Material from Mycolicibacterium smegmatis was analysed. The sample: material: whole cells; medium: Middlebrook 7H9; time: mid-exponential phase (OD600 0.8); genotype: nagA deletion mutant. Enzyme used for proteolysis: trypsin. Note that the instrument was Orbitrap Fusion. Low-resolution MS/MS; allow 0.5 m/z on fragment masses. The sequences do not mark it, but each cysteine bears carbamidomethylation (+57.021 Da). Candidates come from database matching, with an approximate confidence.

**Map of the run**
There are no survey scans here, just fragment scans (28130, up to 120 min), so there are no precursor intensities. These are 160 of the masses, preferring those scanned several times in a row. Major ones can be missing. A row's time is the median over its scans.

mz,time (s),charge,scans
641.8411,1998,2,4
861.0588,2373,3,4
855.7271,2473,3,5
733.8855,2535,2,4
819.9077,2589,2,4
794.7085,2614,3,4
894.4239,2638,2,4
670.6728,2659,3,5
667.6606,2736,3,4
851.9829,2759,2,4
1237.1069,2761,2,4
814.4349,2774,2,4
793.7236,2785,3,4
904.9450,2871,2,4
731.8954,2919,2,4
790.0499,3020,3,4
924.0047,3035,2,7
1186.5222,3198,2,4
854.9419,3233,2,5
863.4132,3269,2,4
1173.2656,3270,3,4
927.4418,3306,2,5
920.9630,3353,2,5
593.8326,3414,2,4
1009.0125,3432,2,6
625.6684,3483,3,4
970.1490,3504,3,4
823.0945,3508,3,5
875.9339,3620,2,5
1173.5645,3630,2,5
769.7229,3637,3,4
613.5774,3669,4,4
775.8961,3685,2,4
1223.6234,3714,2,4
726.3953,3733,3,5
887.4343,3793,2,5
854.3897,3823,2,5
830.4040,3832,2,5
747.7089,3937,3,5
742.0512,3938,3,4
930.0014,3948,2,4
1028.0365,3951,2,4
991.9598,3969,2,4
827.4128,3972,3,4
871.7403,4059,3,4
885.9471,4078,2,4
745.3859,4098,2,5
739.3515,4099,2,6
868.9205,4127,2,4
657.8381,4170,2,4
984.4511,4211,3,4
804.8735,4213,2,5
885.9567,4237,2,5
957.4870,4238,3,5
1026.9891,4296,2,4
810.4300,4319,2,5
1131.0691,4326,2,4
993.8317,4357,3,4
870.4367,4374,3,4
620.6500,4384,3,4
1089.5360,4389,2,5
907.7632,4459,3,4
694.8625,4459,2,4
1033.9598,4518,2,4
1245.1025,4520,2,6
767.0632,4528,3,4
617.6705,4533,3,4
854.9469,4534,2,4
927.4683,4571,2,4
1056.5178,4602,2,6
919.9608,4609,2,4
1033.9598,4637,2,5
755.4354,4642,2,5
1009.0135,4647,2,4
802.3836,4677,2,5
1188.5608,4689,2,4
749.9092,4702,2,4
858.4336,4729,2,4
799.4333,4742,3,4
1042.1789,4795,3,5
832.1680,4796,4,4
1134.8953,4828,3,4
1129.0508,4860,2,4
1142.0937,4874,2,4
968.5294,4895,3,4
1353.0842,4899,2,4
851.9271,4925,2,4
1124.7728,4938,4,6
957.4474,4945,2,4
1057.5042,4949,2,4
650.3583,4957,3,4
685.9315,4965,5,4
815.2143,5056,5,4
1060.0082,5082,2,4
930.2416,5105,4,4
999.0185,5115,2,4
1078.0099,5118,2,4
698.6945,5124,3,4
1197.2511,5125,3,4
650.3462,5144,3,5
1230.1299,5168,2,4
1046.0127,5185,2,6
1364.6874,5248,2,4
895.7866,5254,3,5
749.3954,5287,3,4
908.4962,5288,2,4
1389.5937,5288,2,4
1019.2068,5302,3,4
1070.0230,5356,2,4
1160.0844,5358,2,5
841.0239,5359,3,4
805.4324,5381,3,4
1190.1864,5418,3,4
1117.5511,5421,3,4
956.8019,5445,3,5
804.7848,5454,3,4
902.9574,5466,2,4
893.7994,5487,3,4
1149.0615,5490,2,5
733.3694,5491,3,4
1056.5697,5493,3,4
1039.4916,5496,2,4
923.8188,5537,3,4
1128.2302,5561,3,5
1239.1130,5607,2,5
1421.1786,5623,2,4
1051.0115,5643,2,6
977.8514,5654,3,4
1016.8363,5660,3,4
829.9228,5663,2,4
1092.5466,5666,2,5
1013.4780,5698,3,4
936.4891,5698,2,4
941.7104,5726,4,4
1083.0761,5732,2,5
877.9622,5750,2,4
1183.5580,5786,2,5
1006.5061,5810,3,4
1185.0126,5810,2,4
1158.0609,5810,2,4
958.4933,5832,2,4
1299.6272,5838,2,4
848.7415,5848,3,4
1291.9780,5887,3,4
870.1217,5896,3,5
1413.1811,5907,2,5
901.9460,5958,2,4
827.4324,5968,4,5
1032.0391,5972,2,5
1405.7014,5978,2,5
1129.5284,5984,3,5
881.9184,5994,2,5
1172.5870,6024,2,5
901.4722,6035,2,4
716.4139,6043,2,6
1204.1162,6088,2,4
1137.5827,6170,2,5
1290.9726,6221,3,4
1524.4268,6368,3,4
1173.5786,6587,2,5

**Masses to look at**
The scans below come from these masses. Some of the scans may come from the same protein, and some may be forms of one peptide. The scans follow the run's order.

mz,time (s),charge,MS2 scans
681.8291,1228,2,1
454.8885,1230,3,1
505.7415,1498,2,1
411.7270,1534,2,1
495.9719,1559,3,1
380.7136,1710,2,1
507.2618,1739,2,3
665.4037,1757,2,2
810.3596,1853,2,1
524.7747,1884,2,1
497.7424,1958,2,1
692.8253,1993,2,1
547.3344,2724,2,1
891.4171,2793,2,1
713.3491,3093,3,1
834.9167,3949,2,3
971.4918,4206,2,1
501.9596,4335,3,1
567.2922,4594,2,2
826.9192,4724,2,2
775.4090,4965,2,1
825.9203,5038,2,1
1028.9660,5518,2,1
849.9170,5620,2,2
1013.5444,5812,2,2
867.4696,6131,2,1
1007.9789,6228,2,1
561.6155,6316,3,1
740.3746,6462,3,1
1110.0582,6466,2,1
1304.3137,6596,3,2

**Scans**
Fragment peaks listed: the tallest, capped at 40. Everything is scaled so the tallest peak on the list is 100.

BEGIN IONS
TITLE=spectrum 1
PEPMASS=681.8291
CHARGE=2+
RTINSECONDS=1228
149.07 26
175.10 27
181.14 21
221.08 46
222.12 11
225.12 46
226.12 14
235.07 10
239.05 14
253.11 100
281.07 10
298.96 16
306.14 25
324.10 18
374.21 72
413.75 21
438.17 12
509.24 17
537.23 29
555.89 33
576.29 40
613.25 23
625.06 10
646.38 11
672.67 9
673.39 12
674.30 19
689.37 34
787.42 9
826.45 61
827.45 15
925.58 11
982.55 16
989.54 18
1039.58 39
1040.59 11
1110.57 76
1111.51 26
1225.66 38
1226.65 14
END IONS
Fragment assignments:
- 175.10: y1
- 225.12: a2
- 235.07: b2-H2O
- 253.11: b2
- 306.14: b3-H2O
- 324.10: b3
- 374.21: y3
- 413.75: y7^2+
- 438.17: b5
- 509.24: a6
- 537.23: b6
- 555.89: y11^2+
- 576.29: y5
- 613.25: y12^2+
- 672.67: precursor-H2O^2+
- 674.30: b7
- 689.37: y6
- 787.42: b8
- 826.45: y7
- 827.45: y7 13C
- 925.58: y8
- 982.55: y9
- 989.54: b10
- 1039.58: y10
- 1040.59: y10 13C
- 1110.57: y11
- 1111.51: y11 13C
- 1225.66: y12
- 1226.65: y12 13C
Best match: HDAGGVHISDAQR (99%)

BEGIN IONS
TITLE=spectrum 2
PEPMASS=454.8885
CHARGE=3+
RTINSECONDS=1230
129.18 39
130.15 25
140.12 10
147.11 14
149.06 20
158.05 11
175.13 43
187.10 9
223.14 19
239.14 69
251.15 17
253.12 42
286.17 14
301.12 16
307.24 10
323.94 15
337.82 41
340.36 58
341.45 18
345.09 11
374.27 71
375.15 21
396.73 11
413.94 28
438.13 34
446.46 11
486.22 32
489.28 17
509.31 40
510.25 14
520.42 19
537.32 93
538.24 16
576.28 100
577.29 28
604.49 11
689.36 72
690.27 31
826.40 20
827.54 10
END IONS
Same neutral mass as scan 1, in a different charge state and at about the same time. Recurring here: that scan's b2, b6, y1, y3, y5, y6, y7 and y7^2+.
Fragment assignments:
- 158.05: y1-NH3
- 175.13: y1
- 253.12: b2
- 286.17: y2-NH3
- 337.82: b7^2+
- 345.09: y6^2+
- 374.27: y3
- 375.15: y3 13C
- 413.94: y7^2+
- 438.13: b5 or b9^2+
- 486.22: b10-H2O^2+
- 489.28: y4
- 520.42: y10^2+
- 537.32: b6
- 538.24: b6 13C
- 576.28: y5
- 577.29: y5 13C
- 604.49: y12-H2O^2+
- 689.36: y6
- 690.27: y6 13C
- 826.40: y7
- 827.54: y7 13C
Best match: HDAGGVHISDAQR (99%)

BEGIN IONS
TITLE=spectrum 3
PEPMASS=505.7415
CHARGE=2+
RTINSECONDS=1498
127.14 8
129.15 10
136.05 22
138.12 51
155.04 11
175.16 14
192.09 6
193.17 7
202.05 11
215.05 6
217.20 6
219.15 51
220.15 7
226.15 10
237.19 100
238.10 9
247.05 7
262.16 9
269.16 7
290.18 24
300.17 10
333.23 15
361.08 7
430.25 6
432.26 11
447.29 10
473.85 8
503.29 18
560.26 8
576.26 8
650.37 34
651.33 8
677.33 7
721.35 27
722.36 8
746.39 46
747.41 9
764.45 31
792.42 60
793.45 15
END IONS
Fragment assignments:
- 175.16: y1
- 202.05: b2-NH3
- 219.15: b2
- 262.16: a3
- 290.18: b3
- 333.23: a4
- 432.26: y4
- 503.29: y5
- 650.37: y6
- 651.33: y6 13C
- 721.35: y7
- 722.36: y7 13C
- 792.42: y8
- 793.45: y8 13C
Best match: AM(ox)AAFAGAER (99%)

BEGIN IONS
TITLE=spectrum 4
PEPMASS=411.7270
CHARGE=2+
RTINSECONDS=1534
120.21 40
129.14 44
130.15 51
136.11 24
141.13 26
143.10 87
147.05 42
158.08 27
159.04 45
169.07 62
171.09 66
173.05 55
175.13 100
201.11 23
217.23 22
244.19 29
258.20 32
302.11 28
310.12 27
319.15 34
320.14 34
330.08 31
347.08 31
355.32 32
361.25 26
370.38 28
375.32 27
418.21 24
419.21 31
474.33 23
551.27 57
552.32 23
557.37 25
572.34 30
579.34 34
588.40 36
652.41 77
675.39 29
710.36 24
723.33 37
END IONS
Fragment assignments: nothing assigned
Best match: unassigned

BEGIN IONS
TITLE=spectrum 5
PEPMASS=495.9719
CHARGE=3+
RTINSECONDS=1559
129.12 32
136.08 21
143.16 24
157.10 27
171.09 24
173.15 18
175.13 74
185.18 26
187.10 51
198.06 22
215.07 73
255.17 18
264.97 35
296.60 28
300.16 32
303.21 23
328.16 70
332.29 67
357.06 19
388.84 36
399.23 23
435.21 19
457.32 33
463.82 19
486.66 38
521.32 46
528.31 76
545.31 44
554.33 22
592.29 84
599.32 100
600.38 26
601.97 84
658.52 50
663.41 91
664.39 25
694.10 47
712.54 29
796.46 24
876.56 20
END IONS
Fragment assignments:
- 143.16: a2
- 157.10: y1-H2O
- 171.09: b2
- 175.13: y1
- 303.21: y2
- 399.23: y3-NH3 or y7^2+
- 545.31: y4
- 592.29: b11^2+
- 601.97: y10^2+
- 658.52: y11^2+
- 694.10: y12^2+
- 796.46: y7
Best match: VAILHRPGPELKR (99%)

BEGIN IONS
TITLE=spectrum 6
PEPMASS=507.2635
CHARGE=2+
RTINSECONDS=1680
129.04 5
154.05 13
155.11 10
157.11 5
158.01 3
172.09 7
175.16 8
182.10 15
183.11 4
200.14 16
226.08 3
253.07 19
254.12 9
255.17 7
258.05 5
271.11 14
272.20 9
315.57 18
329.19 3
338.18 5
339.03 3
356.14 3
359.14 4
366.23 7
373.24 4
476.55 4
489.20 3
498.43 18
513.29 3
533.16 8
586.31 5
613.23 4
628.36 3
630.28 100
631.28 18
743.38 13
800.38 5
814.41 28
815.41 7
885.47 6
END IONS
Fragment assignments:
- 157.11: y1-H2O
- 172.09: a2
- 175.16: y1
- 182.10: b2-H2O
- 200.14: b2
- 253.07: b3-H2O
- 271.11: b3
- 272.20: y2
- 315.57: y5^2+
- 366.23: b4-H2O
- 373.24: y3
- 498.43: precursor-H2O^2+
- 533.16: y4
- 630.28: y5
- 631.28: y5 13C
- 743.38: y6
- 814.41: y7
- 815.41: y7 13C
- 885.47: y8
Best match: QAALPCTPR (99%)

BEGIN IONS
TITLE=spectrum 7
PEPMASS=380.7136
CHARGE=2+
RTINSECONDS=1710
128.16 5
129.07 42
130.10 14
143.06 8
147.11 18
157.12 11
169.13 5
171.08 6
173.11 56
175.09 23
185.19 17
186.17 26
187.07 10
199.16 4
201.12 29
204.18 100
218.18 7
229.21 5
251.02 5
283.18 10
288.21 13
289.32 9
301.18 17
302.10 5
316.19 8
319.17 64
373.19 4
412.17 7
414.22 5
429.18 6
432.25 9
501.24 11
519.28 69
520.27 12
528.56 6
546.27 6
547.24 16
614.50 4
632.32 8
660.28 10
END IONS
Fragment assignments:
- 129.07: b2
- 147.11: y1
- 186.17: y2-H2O
- 204.18: y2
- 301.18: y3-H2O or a4
- 319.17: y3
- 414.22: y4-H2O
- 432.25: y4
- 501.24: y5-H2O
- 519.28: y5
- 520.27: y5 13C
- 632.32: y6
Best match: GAISLDGK (99%)

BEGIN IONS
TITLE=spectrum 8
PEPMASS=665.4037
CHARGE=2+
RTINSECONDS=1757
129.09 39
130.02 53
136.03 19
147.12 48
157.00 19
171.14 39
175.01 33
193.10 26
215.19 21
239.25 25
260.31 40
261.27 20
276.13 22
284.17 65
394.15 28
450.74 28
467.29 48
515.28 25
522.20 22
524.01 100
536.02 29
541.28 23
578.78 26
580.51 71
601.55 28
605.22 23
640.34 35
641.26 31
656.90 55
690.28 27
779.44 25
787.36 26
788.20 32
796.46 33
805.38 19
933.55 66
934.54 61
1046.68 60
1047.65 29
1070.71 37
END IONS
Compared with scan 5, this peptide measures about 156.10 Da lighter. Shared peaks include that scan's b2. Moved by the same mass, divided by the ion's charge: scan 5's y2 to 147.12 (y1 here), y7 to 640.34 (y6 here), y10^2+ to 524.01 (y9^2+ here), y11^2+ to 580.51 (y10^2+ here).
Fragment assignments:
- 129.09: y1-H2O
- 147.12: y1
- 171.14: b2
- 260.31: y2
- 284.17: b3
- 467.29: y8^2+
- 524.01: y9^2+
- 536.02: b10^2+
- 580.51: y10^2+
- 640.34: y6
- 779.44: y7-NH3
- 787.36: b7
- 796.46: y7
- 933.55: y8
- 1046.68: y9
- 1047.65: y9 13C
- 1070.71: b10
Best match: VAILHRPGPELK (99%)

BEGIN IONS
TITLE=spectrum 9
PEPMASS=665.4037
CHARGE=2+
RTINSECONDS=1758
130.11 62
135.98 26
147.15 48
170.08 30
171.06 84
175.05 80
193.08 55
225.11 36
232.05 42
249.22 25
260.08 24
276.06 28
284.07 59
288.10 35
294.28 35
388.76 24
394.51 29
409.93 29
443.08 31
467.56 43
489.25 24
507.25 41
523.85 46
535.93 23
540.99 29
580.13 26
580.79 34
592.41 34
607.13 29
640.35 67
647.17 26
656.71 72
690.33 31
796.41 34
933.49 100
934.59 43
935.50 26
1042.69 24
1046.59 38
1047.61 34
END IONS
The same precursor as scan 8 and at about the same time. Recurring here: that scan's y2, y6, y7, y8, y8^2+, y9, y9^2+ and y10^2+.
Fragment assignments:
- 147.15: y1
- 171.06: b2
- 260.08: y2
- 284.07: b3
- 394.51: b7^2+
- 467.56: y8^2+
- 523.85: y9^2+
- 535.93: b10^2+
- 580.79: y10^2+
- 592.41: b11^2+
- 640.35: y6
- 656.71: precursor-H2O^2+
- 690.33: b6
- 796.41: y7
- 933.49: y8
- 934.59: y8 13C
- 1046.59: y9
Best match: VAILHRPGPELK (99%)

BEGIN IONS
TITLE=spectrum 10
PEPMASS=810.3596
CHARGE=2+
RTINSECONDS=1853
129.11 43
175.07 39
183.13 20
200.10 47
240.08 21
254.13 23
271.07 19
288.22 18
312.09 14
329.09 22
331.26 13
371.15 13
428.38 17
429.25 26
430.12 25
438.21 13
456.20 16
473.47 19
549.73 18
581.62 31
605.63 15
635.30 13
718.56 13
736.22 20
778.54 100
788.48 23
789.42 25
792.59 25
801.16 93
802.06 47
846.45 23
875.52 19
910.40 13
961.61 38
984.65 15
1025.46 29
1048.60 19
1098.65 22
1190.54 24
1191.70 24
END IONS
Fragment assignments:
- 175.07: y1
- 183.13: b2-NH3
- 200.10: b2
- 271.07: y2-NH3
- 288.22: y2
- 312.09: b3-NH3
- 329.09: b3
- 581.62: y9^2+
- 635.30: y5
- 801.16: precursor-H2O^2+
- 910.40: y7
- 1025.46: y8
Best match: AQEEHDQFAEM(ox)LR (99%)

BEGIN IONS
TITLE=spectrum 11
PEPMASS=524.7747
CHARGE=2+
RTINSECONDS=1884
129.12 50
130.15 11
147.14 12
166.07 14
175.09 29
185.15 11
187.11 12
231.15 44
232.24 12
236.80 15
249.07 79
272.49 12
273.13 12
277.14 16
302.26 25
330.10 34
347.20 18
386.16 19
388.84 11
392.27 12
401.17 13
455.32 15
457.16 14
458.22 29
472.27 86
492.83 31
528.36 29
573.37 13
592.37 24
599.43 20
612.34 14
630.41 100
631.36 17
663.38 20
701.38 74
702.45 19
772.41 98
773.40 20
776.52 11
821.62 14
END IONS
Fragment assignments:
- 175.09: y1
- 249.07: a2
- 277.14: b2
- 330.10: b3-H2O
- 401.17: b4-H2O
- 458.22: b5-H2O
- 472.27: y4
- 573.37: y5
- 612.34: y6-H2O
- 630.41: y6
- 631.36: y6 13C
- 701.38: y7
- 702.45: y7 13C
- 772.41: y8
Best match: EFAAGTPVTR (99%)

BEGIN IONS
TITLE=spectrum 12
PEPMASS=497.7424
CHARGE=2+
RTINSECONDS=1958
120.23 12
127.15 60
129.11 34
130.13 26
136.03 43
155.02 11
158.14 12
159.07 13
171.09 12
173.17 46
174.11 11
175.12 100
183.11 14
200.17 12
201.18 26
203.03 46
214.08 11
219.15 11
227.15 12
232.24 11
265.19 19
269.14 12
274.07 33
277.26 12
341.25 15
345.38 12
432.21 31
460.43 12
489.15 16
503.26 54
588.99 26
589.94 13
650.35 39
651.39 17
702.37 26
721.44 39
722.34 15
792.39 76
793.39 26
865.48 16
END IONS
Compared with scan 3, this peptide measures about 16.00 Da lighter. Recurring here: that scan's y4, y5, y6, y7 and y8. Shifted by that mass: that scan's b2 to 203.03, b3 to 274.07.
Fragment assignments:
- 158.14: y1-NH3
- 175.12: y1 or a2
- 203.03: b2
- 274.07: b3
- 432.21: y4
- 503.26: y5
- 650.35: y6
- 651.39: y6 13C
- 721.44: y7
- 722.34: y7 13C
- 792.39: y8
- 793.39: y8 13C
Best match: AMAAFAGAER (99%)

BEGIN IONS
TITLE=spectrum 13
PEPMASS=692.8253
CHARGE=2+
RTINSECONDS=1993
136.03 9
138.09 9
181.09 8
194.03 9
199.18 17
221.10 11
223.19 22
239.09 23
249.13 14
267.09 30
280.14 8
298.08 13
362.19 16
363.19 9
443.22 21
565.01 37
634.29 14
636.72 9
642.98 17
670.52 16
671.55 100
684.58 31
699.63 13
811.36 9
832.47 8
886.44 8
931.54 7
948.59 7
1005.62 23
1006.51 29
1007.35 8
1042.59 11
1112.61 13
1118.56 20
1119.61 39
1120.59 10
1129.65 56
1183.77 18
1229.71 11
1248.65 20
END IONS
Fragment assignments:
- 136.03: imm. Y
- 239.09: a2
- 249.13: b2-H2O
- 267.09: b2
- 362.19: b3-H2O
- 811.36: y5
- 931.54: y6-NH3
- 948.59: y6
- 1005.62: y7
- 1118.56: y8
Best match: HEIGHYYFYR (90%)

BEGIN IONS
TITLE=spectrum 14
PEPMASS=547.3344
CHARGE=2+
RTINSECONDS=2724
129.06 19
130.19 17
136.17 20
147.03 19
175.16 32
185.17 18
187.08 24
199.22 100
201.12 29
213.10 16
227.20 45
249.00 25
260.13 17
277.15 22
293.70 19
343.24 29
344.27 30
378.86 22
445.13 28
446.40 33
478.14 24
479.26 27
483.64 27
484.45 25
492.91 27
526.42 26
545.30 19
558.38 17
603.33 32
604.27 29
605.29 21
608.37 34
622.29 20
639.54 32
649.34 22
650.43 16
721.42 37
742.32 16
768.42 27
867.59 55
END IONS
Fragment assignments:
- 129.06: y1-H2O
- 147.03: y1
- 199.22: a2
- 227.20: b2
- 260.13: y2
- 526.42: y4
- 639.54: y5
- 768.42: y6
- 867.59: y7
Best match: LIVELHELK (99%)

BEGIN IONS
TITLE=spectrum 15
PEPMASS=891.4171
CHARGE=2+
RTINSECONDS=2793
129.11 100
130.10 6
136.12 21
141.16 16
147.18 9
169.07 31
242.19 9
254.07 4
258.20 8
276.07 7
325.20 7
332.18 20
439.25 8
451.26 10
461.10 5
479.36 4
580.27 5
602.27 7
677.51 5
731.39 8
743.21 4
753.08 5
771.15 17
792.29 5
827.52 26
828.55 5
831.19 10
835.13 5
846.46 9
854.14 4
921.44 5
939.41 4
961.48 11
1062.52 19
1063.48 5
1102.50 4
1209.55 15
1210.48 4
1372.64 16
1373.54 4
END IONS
Fragment assignments:
- 129.11: y1-H2O
- 136.12: imm. Y
- 147.18: y1
- 242.19: b2
- 258.20: y2-H2O
- 276.07: y2
- 439.25: y3
- 602.27: y4
- 731.39: y5
- 771.15: y12^2+
- 835.13: y13^2+
- 846.46: y6
- 961.48: y7
- 1062.52: y8
- 1063.48: y8 13C
- 1209.55: y9
- 1210.48: y9 13C
- 1372.64: y10
- 1373.54: y10 13C
Best match: IKPAYFTDDEYYEK (99%)

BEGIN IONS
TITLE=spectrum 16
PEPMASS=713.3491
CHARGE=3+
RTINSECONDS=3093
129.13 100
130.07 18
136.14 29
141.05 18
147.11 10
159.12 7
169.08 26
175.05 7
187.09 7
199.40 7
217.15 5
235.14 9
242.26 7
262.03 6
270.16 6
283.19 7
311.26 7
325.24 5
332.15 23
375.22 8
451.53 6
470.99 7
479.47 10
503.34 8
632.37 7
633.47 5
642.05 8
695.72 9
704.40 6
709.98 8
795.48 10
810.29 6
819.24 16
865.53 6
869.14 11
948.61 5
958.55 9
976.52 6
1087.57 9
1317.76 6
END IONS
Against scan 15, this peptide measures about 356.21 Da heavier. The peaks in common include that scan's b2 and y1. Moved by the same mass: scan 15's y2 to 632.37 (y5 here), y3 to 795.48 (y6 here), y4 to 958.55 (y7 here), y5 to 1087.57 (y8 here), y7 to 1317.76 (y10 here).
Fragment assignments:
- 129.13: y1-H2O
- 136.14: imm. Y
- 147.11: y1
- 242.26: b2
- 262.03: y2
- 311.26: a3
- 375.22: y3
- 503.34: y4
- 632.37: y5
- 709.98: y11^2+
- 795.48: y6
- 958.55: y7
- 1087.57: y8
- 1317.76: y10
Best match: IKPAYFTDDEYYEKLDK (99%)

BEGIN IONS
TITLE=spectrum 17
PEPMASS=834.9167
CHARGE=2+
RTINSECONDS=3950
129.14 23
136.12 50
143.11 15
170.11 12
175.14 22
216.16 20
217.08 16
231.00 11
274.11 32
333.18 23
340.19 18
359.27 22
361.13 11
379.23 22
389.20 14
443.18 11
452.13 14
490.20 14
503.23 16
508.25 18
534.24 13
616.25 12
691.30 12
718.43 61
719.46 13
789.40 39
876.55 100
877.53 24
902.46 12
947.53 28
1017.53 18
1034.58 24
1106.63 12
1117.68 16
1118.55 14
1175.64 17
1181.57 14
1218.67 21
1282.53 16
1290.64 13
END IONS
Fragment assignments:
- 136.12: imm. Y
- 175.14: y1
- 217.08: b2
- 274.11: b3
- 359.27: a4
- 503.23: y4
- 616.25: y5
- 876.55: y7
- 877.53: y7 13C
- 947.53: y8
- 1017.53: y9-NH3
- 1034.58: y9
- 1181.57: y10
- 1282.53: y11
Best match: SEGITM(ox)SAPYLSQLR (99%)

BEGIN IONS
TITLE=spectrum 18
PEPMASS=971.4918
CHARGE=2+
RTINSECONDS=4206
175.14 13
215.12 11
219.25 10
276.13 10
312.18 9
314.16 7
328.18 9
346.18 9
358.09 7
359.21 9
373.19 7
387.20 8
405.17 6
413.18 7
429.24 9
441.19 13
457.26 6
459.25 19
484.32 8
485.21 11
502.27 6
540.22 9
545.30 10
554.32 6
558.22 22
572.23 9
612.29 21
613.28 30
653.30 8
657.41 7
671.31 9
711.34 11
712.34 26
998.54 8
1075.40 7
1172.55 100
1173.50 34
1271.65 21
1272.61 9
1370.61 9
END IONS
Fragment assignments:
- 175.14: y1
- 215.12: a2
- 358.09: b3
- 441.19: b4-H2O
- 459.25: b4
- 545.30: y5
- 554.32: b5-H2O
- 572.23: b5
- 653.30: b6-H2O
- 657.41: y6-NH3
- 671.31: b6
- 1075.40: y11
- 1172.55: y12
- 1173.50: y12 13C
- 1271.65: y13
- 1272.61: y13 13C
- 1370.61: y14
Best match: IEDTLVVPGGESAEGVVDR (90%)

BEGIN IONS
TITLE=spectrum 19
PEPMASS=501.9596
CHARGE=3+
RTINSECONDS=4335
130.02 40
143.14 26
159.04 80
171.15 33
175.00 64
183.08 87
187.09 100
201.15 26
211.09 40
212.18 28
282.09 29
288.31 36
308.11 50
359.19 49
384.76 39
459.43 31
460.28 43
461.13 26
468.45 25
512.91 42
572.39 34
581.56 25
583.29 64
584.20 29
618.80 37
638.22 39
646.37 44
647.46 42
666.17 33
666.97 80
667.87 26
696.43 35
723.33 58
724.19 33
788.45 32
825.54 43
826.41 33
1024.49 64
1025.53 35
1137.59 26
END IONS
Fragment assignments:
- 143.14: a2
- 171.15: b2
- 175.00: y1
- 288.31: y2
- 468.45: y8-H2O^2+
- 512.91: y9^2+
- 583.29: y5
- 584.20: y5 13C
- 696.43: y6
- 825.54: y7
- 1024.49: y9
- 1025.53: y9 13C
- 1137.59: y10
Best match: LGVPLAQELSAHLR (99%)

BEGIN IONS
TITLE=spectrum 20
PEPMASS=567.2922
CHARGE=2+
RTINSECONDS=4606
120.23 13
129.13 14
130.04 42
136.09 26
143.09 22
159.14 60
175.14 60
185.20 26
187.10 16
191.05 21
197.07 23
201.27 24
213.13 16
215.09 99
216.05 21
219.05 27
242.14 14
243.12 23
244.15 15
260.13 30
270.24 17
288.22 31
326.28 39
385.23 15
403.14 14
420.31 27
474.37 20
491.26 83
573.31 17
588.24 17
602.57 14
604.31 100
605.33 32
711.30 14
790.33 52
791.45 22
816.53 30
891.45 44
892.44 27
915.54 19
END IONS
Fragment assignments:
- 159.14: imm. W
- 175.14: y1
- 215.09: a2
- 243.12: b2
- 288.22: y2-H2O
- 403.14: y3-NH3
- 420.31: y3
- 491.26: y4
- 604.31: y5
- 605.33: y5 13C
- 790.33: y6
- 791.45: y6 13C
- 891.45: y7
- 892.44: y7 13C
Best match: ELTWLANMR (99%)

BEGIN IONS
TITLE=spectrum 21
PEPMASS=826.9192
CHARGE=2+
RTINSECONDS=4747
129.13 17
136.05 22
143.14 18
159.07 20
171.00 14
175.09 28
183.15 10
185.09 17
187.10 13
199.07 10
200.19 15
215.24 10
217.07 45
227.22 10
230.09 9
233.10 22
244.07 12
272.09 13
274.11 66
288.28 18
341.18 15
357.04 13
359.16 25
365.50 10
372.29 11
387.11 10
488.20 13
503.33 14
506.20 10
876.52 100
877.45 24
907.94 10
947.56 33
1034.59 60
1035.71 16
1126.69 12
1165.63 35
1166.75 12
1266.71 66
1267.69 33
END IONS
Relative to scan 17, this peptide measures about 15.99 Da lighter. Recurring here: scan 17's b2, b3, y1, y4, y7, y8 and y9. Moved by the same mass: that scan's y10 to 1165.63, y11 to 1266.71.
Fragment assignments:
- 136.05: imm. Y
- 175.09: y1
- 199.07: b2-H2O
- 217.07: b2
- 274.11: b3
- 288.28: y2
- 359.16: a4
- 387.11: b4
- 488.20: b5
- 503.33: y4
- 876.52: y7
- 877.45: y7 13C
- 947.56: y8
- 1034.59: y9
- 1035.71: y9 13C
- 1165.63: y10
- 1166.75: y10 13C
- 1266.71: y11
- 1267.69: y11 13C
Best match: SEGITMSAPYLSQLR (99%)

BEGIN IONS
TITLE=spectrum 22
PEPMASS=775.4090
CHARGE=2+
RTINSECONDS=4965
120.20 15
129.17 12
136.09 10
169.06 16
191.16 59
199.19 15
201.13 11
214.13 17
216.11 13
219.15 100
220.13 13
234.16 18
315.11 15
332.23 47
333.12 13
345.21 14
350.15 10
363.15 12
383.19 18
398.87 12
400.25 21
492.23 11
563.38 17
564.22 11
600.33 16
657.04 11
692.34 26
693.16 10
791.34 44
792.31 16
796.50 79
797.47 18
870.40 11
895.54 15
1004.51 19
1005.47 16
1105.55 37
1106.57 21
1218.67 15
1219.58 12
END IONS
Fragment assignments:
- 120.20: imm. F
- 129.17: y1-H2O
- 191.16: a2
- 201.13: b2-H2O
- 216.11: y2-H2O
- 219.15: b2
- 234.16: y2
- 332.23: b3
- 345.21: y3-H2O
- 363.15: y3
- 492.23: y4
- 563.38: y5
- 692.34: y6
- 693.16: y6 13C
- 791.34: y7
- 792.31: y7 13C
- 1004.51: y9
- 1105.55: y10
- 1106.57: y10 13C
- 1218.67: y11
- 1219.58: y11 13C
Best match: AFLLTNVVEAEESK (99%)

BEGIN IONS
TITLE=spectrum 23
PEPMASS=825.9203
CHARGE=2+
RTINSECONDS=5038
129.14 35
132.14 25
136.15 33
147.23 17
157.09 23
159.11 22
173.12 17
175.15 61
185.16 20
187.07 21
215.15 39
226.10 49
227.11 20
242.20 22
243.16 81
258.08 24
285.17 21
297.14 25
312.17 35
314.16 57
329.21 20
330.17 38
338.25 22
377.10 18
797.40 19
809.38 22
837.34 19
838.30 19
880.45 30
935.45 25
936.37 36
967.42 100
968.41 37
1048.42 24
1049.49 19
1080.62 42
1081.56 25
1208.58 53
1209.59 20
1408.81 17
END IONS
Fragment assignments:
- 157.09: y1-H2O
- 175.15: y1
- 215.15: a2
- 243.16: b2
- 312.17: b3-H2O
- 330.17: b3
- 809.38: y7
- 880.45: y8
- 967.42: y9
- 968.41: y9 13C
- 1080.62: y10
- 1081.56: y10 13C
- 1208.58: y12
- 1209.59: y12 13C
- 1408.81: y14
Best match: IESLGAISAATAEFDR (99%)

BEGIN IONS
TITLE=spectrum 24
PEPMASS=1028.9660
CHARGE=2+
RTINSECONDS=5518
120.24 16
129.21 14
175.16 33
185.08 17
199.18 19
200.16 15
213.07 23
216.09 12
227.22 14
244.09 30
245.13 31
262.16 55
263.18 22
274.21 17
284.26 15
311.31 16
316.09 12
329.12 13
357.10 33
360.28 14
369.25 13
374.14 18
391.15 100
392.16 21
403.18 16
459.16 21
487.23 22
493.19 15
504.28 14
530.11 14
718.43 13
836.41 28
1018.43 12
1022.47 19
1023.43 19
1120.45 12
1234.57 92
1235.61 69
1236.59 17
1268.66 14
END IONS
Fragment assignments:
- 175.16: y1
- 244.09: b2-H2O
- 245.13: b2-NH3
- 262.16: b2
- 374.14: b3-NH3
- 391.15: b3
- 392.16: b3 13C
- 403.18: y3
- 487.23: b4-NH3
- 504.28: b4
- 836.41: y7
- 1018.43: b9-NH3
- 1022.47: y9
- 1120.45: y10-NH3
- 1234.57: y11
- 1235.61: y11 13C
Best match: FNELFGDPDADYQAALDR (90%)

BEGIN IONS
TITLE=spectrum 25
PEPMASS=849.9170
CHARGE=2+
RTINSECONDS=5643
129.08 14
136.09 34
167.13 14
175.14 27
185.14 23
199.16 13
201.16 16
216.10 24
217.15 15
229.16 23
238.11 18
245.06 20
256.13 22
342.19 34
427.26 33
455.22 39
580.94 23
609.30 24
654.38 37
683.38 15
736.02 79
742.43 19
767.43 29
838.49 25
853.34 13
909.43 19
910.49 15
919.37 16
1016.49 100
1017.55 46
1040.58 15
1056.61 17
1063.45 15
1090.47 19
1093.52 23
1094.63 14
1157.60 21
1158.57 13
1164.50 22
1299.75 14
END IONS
Fragment assignments:
- 175.14: y1
- 199.16: b2-NH3
- 216.10: b2
- 455.22: y8^2+
- 654.38: y5
- 742.43: y14^2+
- 767.43: y6
- 838.49: y7
- 909.43: y8
- 1056.61: y9
- 1157.60: y10
- 1158.57: y10 13C
- 1299.75: y12
Best match: TNPSAATM(ox)AALANFFR (99%)

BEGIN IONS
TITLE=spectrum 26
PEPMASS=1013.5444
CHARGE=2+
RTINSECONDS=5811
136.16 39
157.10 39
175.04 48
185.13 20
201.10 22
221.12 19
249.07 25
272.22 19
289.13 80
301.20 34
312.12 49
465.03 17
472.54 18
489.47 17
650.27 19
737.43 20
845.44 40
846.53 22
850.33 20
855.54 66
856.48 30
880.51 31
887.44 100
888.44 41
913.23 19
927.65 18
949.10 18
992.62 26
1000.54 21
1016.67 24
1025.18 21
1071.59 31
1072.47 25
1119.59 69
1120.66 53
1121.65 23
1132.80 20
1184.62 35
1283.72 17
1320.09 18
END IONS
Fragment assignments:
- 157.10: y1-H2O
- 175.04: y1
- 887.44: y9
- 888.44: y9 13C
- 927.65: a9
- 1000.54: y10
- 1071.59: y11
- 1072.47: y11 13C
- 1184.62: y12
- 1283.72: y13
Best match: LQDSGIEVLAIPASELGTGR (90%)

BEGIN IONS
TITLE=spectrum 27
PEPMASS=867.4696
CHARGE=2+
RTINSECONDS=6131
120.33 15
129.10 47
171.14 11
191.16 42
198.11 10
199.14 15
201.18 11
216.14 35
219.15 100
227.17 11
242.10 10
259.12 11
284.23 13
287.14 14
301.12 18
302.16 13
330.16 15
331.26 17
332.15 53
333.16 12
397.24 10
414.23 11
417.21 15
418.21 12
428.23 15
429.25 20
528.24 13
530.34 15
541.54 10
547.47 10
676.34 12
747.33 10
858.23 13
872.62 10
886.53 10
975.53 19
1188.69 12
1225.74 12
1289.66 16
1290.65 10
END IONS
Relative to scan 22, the neutral mass is about 184.12 Da heavier. Recurring here: scan 22's b2 and b3. Moved by the same mass: scan 22's y3 to 547.47 (y5 here), y4 to 676.34 (y6 here), y5 to 747.33 (y7 here), y7 to 975.53 (y9 here), y9 to 1188.69 (y11 here).
Fragment assignments:
- 191.16: a2
- 201.18: b2-H2O
- 219.15: b2
- 331.26: y3
- 332.15: b3
- 417.21: a4
- 428.23: b4-NH3
- 528.24: b5-H2O
- 530.34: y5-NH3
- 547.47: y5
- 676.34: y6
- 747.33: y7
- 975.53: y9
- 1188.69: y11
- 1289.66: y12
- 1290.65: y12 13C
Best match: AFLLTNVVEAEESKLA (99%)

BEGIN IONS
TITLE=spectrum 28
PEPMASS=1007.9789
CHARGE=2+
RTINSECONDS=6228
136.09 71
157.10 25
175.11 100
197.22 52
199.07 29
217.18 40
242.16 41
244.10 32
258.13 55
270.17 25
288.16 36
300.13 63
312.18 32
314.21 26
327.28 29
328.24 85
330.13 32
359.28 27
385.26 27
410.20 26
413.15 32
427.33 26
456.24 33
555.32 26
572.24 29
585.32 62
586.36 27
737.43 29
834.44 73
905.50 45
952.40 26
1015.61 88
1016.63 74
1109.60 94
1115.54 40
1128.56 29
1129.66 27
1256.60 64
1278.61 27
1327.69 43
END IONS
Fragment assignments:
- 157.10: y1-H2O
- 175.11: y1
- 199.07: b2-H2O
- 217.18: b2
- 312.18: b3-H2O
- 330.13: b3
- 427.33: b4-H2O
- 555.32: y11^2+
- 737.43: y7
- 834.44: y8
- 905.50: y9
- 1109.60: y11
- 1256.60: y12
- 1278.61: b13
- 1327.69: y13
Best match: DTLDTAAAFGFAPAGATFDR (90%)

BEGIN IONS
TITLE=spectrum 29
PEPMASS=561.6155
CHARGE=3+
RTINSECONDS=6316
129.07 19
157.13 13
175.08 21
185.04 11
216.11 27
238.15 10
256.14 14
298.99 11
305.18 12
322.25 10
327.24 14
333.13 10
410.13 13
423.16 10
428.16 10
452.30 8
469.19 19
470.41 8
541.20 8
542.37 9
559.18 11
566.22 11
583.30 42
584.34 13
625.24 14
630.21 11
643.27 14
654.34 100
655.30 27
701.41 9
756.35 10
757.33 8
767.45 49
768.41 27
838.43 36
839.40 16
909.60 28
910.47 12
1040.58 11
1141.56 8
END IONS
Against scan 25, this peptide measures about 15.99 Da lighter. Shared peaks include scan 25's b2, y1, y5, y6, y7 and y8. Moved by the same mass: scan 25's y9 to 1040.58, y10 to 1141.56.
Fragment assignments:
- 157.13: y1-H2O or b3^2+
- 175.08: y1
- 216.11: b2
- 305.18: y2-NH3
- 322.25: y2
- 423.16: b9^2+
- 452.30: y3-NH3
- 469.19: y3
- 566.22: y4-NH3
- 583.30: y4
- 584.34: y4 13C
- 625.24: b7-H2O
- 643.27: b7
- 654.34: y5
- 655.30: y5 13C
- 756.35: b8-H2O
- 767.45: y6
- 768.41: y6 13C
- 838.43: y7
- 839.40: y7 13C
- 909.60: y8
- 910.47: y8 13C
- 1040.58: y9
- 1141.56: y10
Best match: TNPSAATMAALANFFR (99%)

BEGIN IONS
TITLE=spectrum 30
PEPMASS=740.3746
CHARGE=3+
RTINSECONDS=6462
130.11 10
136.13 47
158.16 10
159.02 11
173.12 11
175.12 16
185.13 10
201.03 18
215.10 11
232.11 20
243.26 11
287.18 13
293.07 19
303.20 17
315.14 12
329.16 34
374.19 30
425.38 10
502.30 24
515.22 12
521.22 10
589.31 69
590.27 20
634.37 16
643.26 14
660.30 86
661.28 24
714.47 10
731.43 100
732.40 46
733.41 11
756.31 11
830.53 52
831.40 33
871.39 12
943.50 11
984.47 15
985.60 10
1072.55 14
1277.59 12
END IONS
Fragment assignments:
- 136.13: imm. Y
- 158.16: y1-NH3
- 159.02: imm. W
- 173.12: a2
- 175.12: y1
- 201.03: b2
- 215.10: y2-NH3
- 232.11: y2
- 303.20: y3
- 329.16: b3
- 374.19: y4
- 502.30: y5
- 515.22: b4
- 589.31: y6
- 590.27: y6 13C
- 643.26: b5
- 660.30: y7
- 661.28: y7 13C
- 731.43: y8
- 756.31: b6
- 830.53: y9
- 831.40: y9 13C
- 871.39: b7
- 943.50: y10
- 984.47: b8
- 985.60: b8 13C
- 1072.55: y11
Best match: AEQWQLDLYELVAASQAAGR (99%)

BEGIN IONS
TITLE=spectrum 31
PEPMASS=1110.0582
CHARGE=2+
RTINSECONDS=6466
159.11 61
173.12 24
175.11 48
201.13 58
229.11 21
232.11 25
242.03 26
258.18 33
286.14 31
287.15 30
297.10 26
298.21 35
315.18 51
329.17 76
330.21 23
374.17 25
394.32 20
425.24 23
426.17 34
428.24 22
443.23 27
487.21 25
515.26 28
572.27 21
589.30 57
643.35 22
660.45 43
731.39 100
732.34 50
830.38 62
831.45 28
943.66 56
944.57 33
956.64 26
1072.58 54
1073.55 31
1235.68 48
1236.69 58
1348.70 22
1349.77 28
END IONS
Same neutral mass as scan 30, in a different charge state and at about the same time. Recurring here: scan 30's y2, y4, y6, y7, y8, y9, y10 and y11.
Fragment assignments:
- 159.11: imm. W
- 173.12: a2
- 175.11: y1
- 201.13: b2
- 232.11: y2
- 286.14: y3-NH3
- 329.17: b3
- 374.17: y4
- 487.21: a4
- 515.26: b4
- 572.27: y6-NH3
- 589.30: y6
- 643.35: b5
- 660.45: y7
- 731.39: y8
- 732.34: y8 13C
- 830.38: y9
- 831.45: y9 13C
- 943.66: y10
- 944.57: y10 13C
- 956.64: a8
- 1072.58: y11
- 1073.55: y11 13C
- 1235.68: y12
- 1348.70: y13
Best match: AEQWQLDLYELVAASQAAGR (99%)

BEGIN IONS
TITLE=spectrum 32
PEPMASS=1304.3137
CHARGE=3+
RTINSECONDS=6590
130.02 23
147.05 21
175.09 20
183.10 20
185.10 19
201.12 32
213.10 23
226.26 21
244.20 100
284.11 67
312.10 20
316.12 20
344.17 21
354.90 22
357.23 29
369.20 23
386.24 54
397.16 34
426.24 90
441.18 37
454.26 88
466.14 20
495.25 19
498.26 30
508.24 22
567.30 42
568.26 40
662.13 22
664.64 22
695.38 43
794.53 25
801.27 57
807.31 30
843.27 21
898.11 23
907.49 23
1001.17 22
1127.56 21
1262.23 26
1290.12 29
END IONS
Fragment assignments:
- 130.02: y1-NH3
- 147.05: y1
- 201.12: a2
- 244.20: y2
- 284.11: y5^2+
- 357.23: y3
- 369.20: a4
- 397.16: b4
- 454.26: y4
- 567.30: y5
- 695.38: y6
- 794.53: y7
- 907.49: y8
- 1127.56: y10
- 1262.23: b23^2+
Best match: DLPADITTEQLNETIDELNANPDCTGYIVQLPLPK (90%)

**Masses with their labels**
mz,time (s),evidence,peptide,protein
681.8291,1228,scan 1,HDAGGVHISDAQR,arcA
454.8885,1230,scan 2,HDAGGVHISDAQR,arcA
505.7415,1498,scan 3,AM(ox)AAFAGAER,Zinc-ribbon domain-containing protein (I7FL11)
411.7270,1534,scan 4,unlabelled,-
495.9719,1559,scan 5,VAILHRPGPELKR,arcA
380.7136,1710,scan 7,GAISLDGK,folD
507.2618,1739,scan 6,QAALPCTPR,folD
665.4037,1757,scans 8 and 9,VAILHRPGPELK,arcA
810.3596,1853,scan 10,AQEEHDQFAEM(ox)LR,arcA
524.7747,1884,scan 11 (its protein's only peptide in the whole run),EFAAGTPVTR,"Oxidoreductase, FAD-linked (I7G395) (rests on one peptide)"
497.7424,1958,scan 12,AMAAFAGAER,Zinc-ribbon domain-containing protein (I7FL11)
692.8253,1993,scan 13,HEIGHYYFYR,Zinc-ribbon domain-containing protein (I7FL11)
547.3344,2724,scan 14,LIVELHELK,Zinc-ribbon domain-containing protein (I7FL11)
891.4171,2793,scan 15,IKPAYFTDDEYYEK,Nucleoid-associated protein EspR (A0R656)
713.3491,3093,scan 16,IKPAYFTDDEYYEKLDK,Nucleoid-associated protein EspR (A0R656)
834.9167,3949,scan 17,SEGITM(ox)SAPYLSQLR,Nucleoid-associated protein EspR (A0R656)
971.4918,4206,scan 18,IEDTLVVPGGESAEGVVDR,pepQ
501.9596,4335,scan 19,LGVPLAQELSAHLR,arcA
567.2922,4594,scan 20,ELTWLANMR,Nucleoid-associated protein EspR (A0R656)
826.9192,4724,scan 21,SEGITMSAPYLSQLR,Nucleoid-associated protein EspR (A0R656)
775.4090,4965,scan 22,AFLLTNVVEAEESK,folD
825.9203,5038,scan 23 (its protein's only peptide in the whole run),IESLGAISAATAEFDR,recN (rests on one peptide)
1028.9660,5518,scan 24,FNELFGDPDADYQAALDR,Zinc-ribbon domain-containing protein (I7FL11)
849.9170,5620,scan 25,TNPSAATM(ox)AALANFFR,Nucleoid-associated protein EspR (A0R656)
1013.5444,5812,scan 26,LQDSGIEVLAIPASELGTGR,arcA
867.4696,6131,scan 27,AFLLTNVVEAEESKLA,folD
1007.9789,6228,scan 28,DTLDTAAAFGFAPAGATFDR,Zinc-ribbon domain-containing protein (I7FL11)
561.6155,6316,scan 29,TNPSAATMAALANFFR,Nucleoid-associated protein EspR (A0R656)
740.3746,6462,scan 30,AEQWQLDLYELVAASQAAGR,pepQ
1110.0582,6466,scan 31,AEQWQLDLYELVAASQAAGR,pepQ
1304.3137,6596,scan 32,DLPADITTEQLNETIDELNANPDCTGYIVQLPLPK,folD

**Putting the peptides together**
- Scans 1, 2, 5, 8, 9, 10, 19 and 26: 6 peptides of Arginine deiminase (arcA, I7GE59). These scans cover residues 17-29, 49-61, 98-111, 298-310 and 368-387 of its 402 residues.
- Scans 3, 12, 13, 14, 24 and 28: 5 peptides of Zinc-ribbon domain-containing protein (MSMEI_2944, I7FL11). These scans cover residues 97-106, 111-119, 186-195, 207-224 and 263-282 of its 342 residues.
- Scans 6, 7, 22, 27 and 32: 5 peptides of Bifunctional protein FolD (folD, A0QSY5). These scans cover residues 2-9, 68-102, 135-143 and 268-283 of its 283 residues.
- Scans 15, 16, 17, 20, 21, 25 and 29: 5 peptides of Nucleoid-associated protein EspR (MSMEG_6431, A0R656). These scans cover residues 43-57 and 62-103 of its 142 residues.
- Scans 18, 30 and 31: 2 peptides of Cytoplasmic peptidase PepQ (pepQ, I7FL25). These scans cover residues 241-260 and 337-355 of its 378 residues.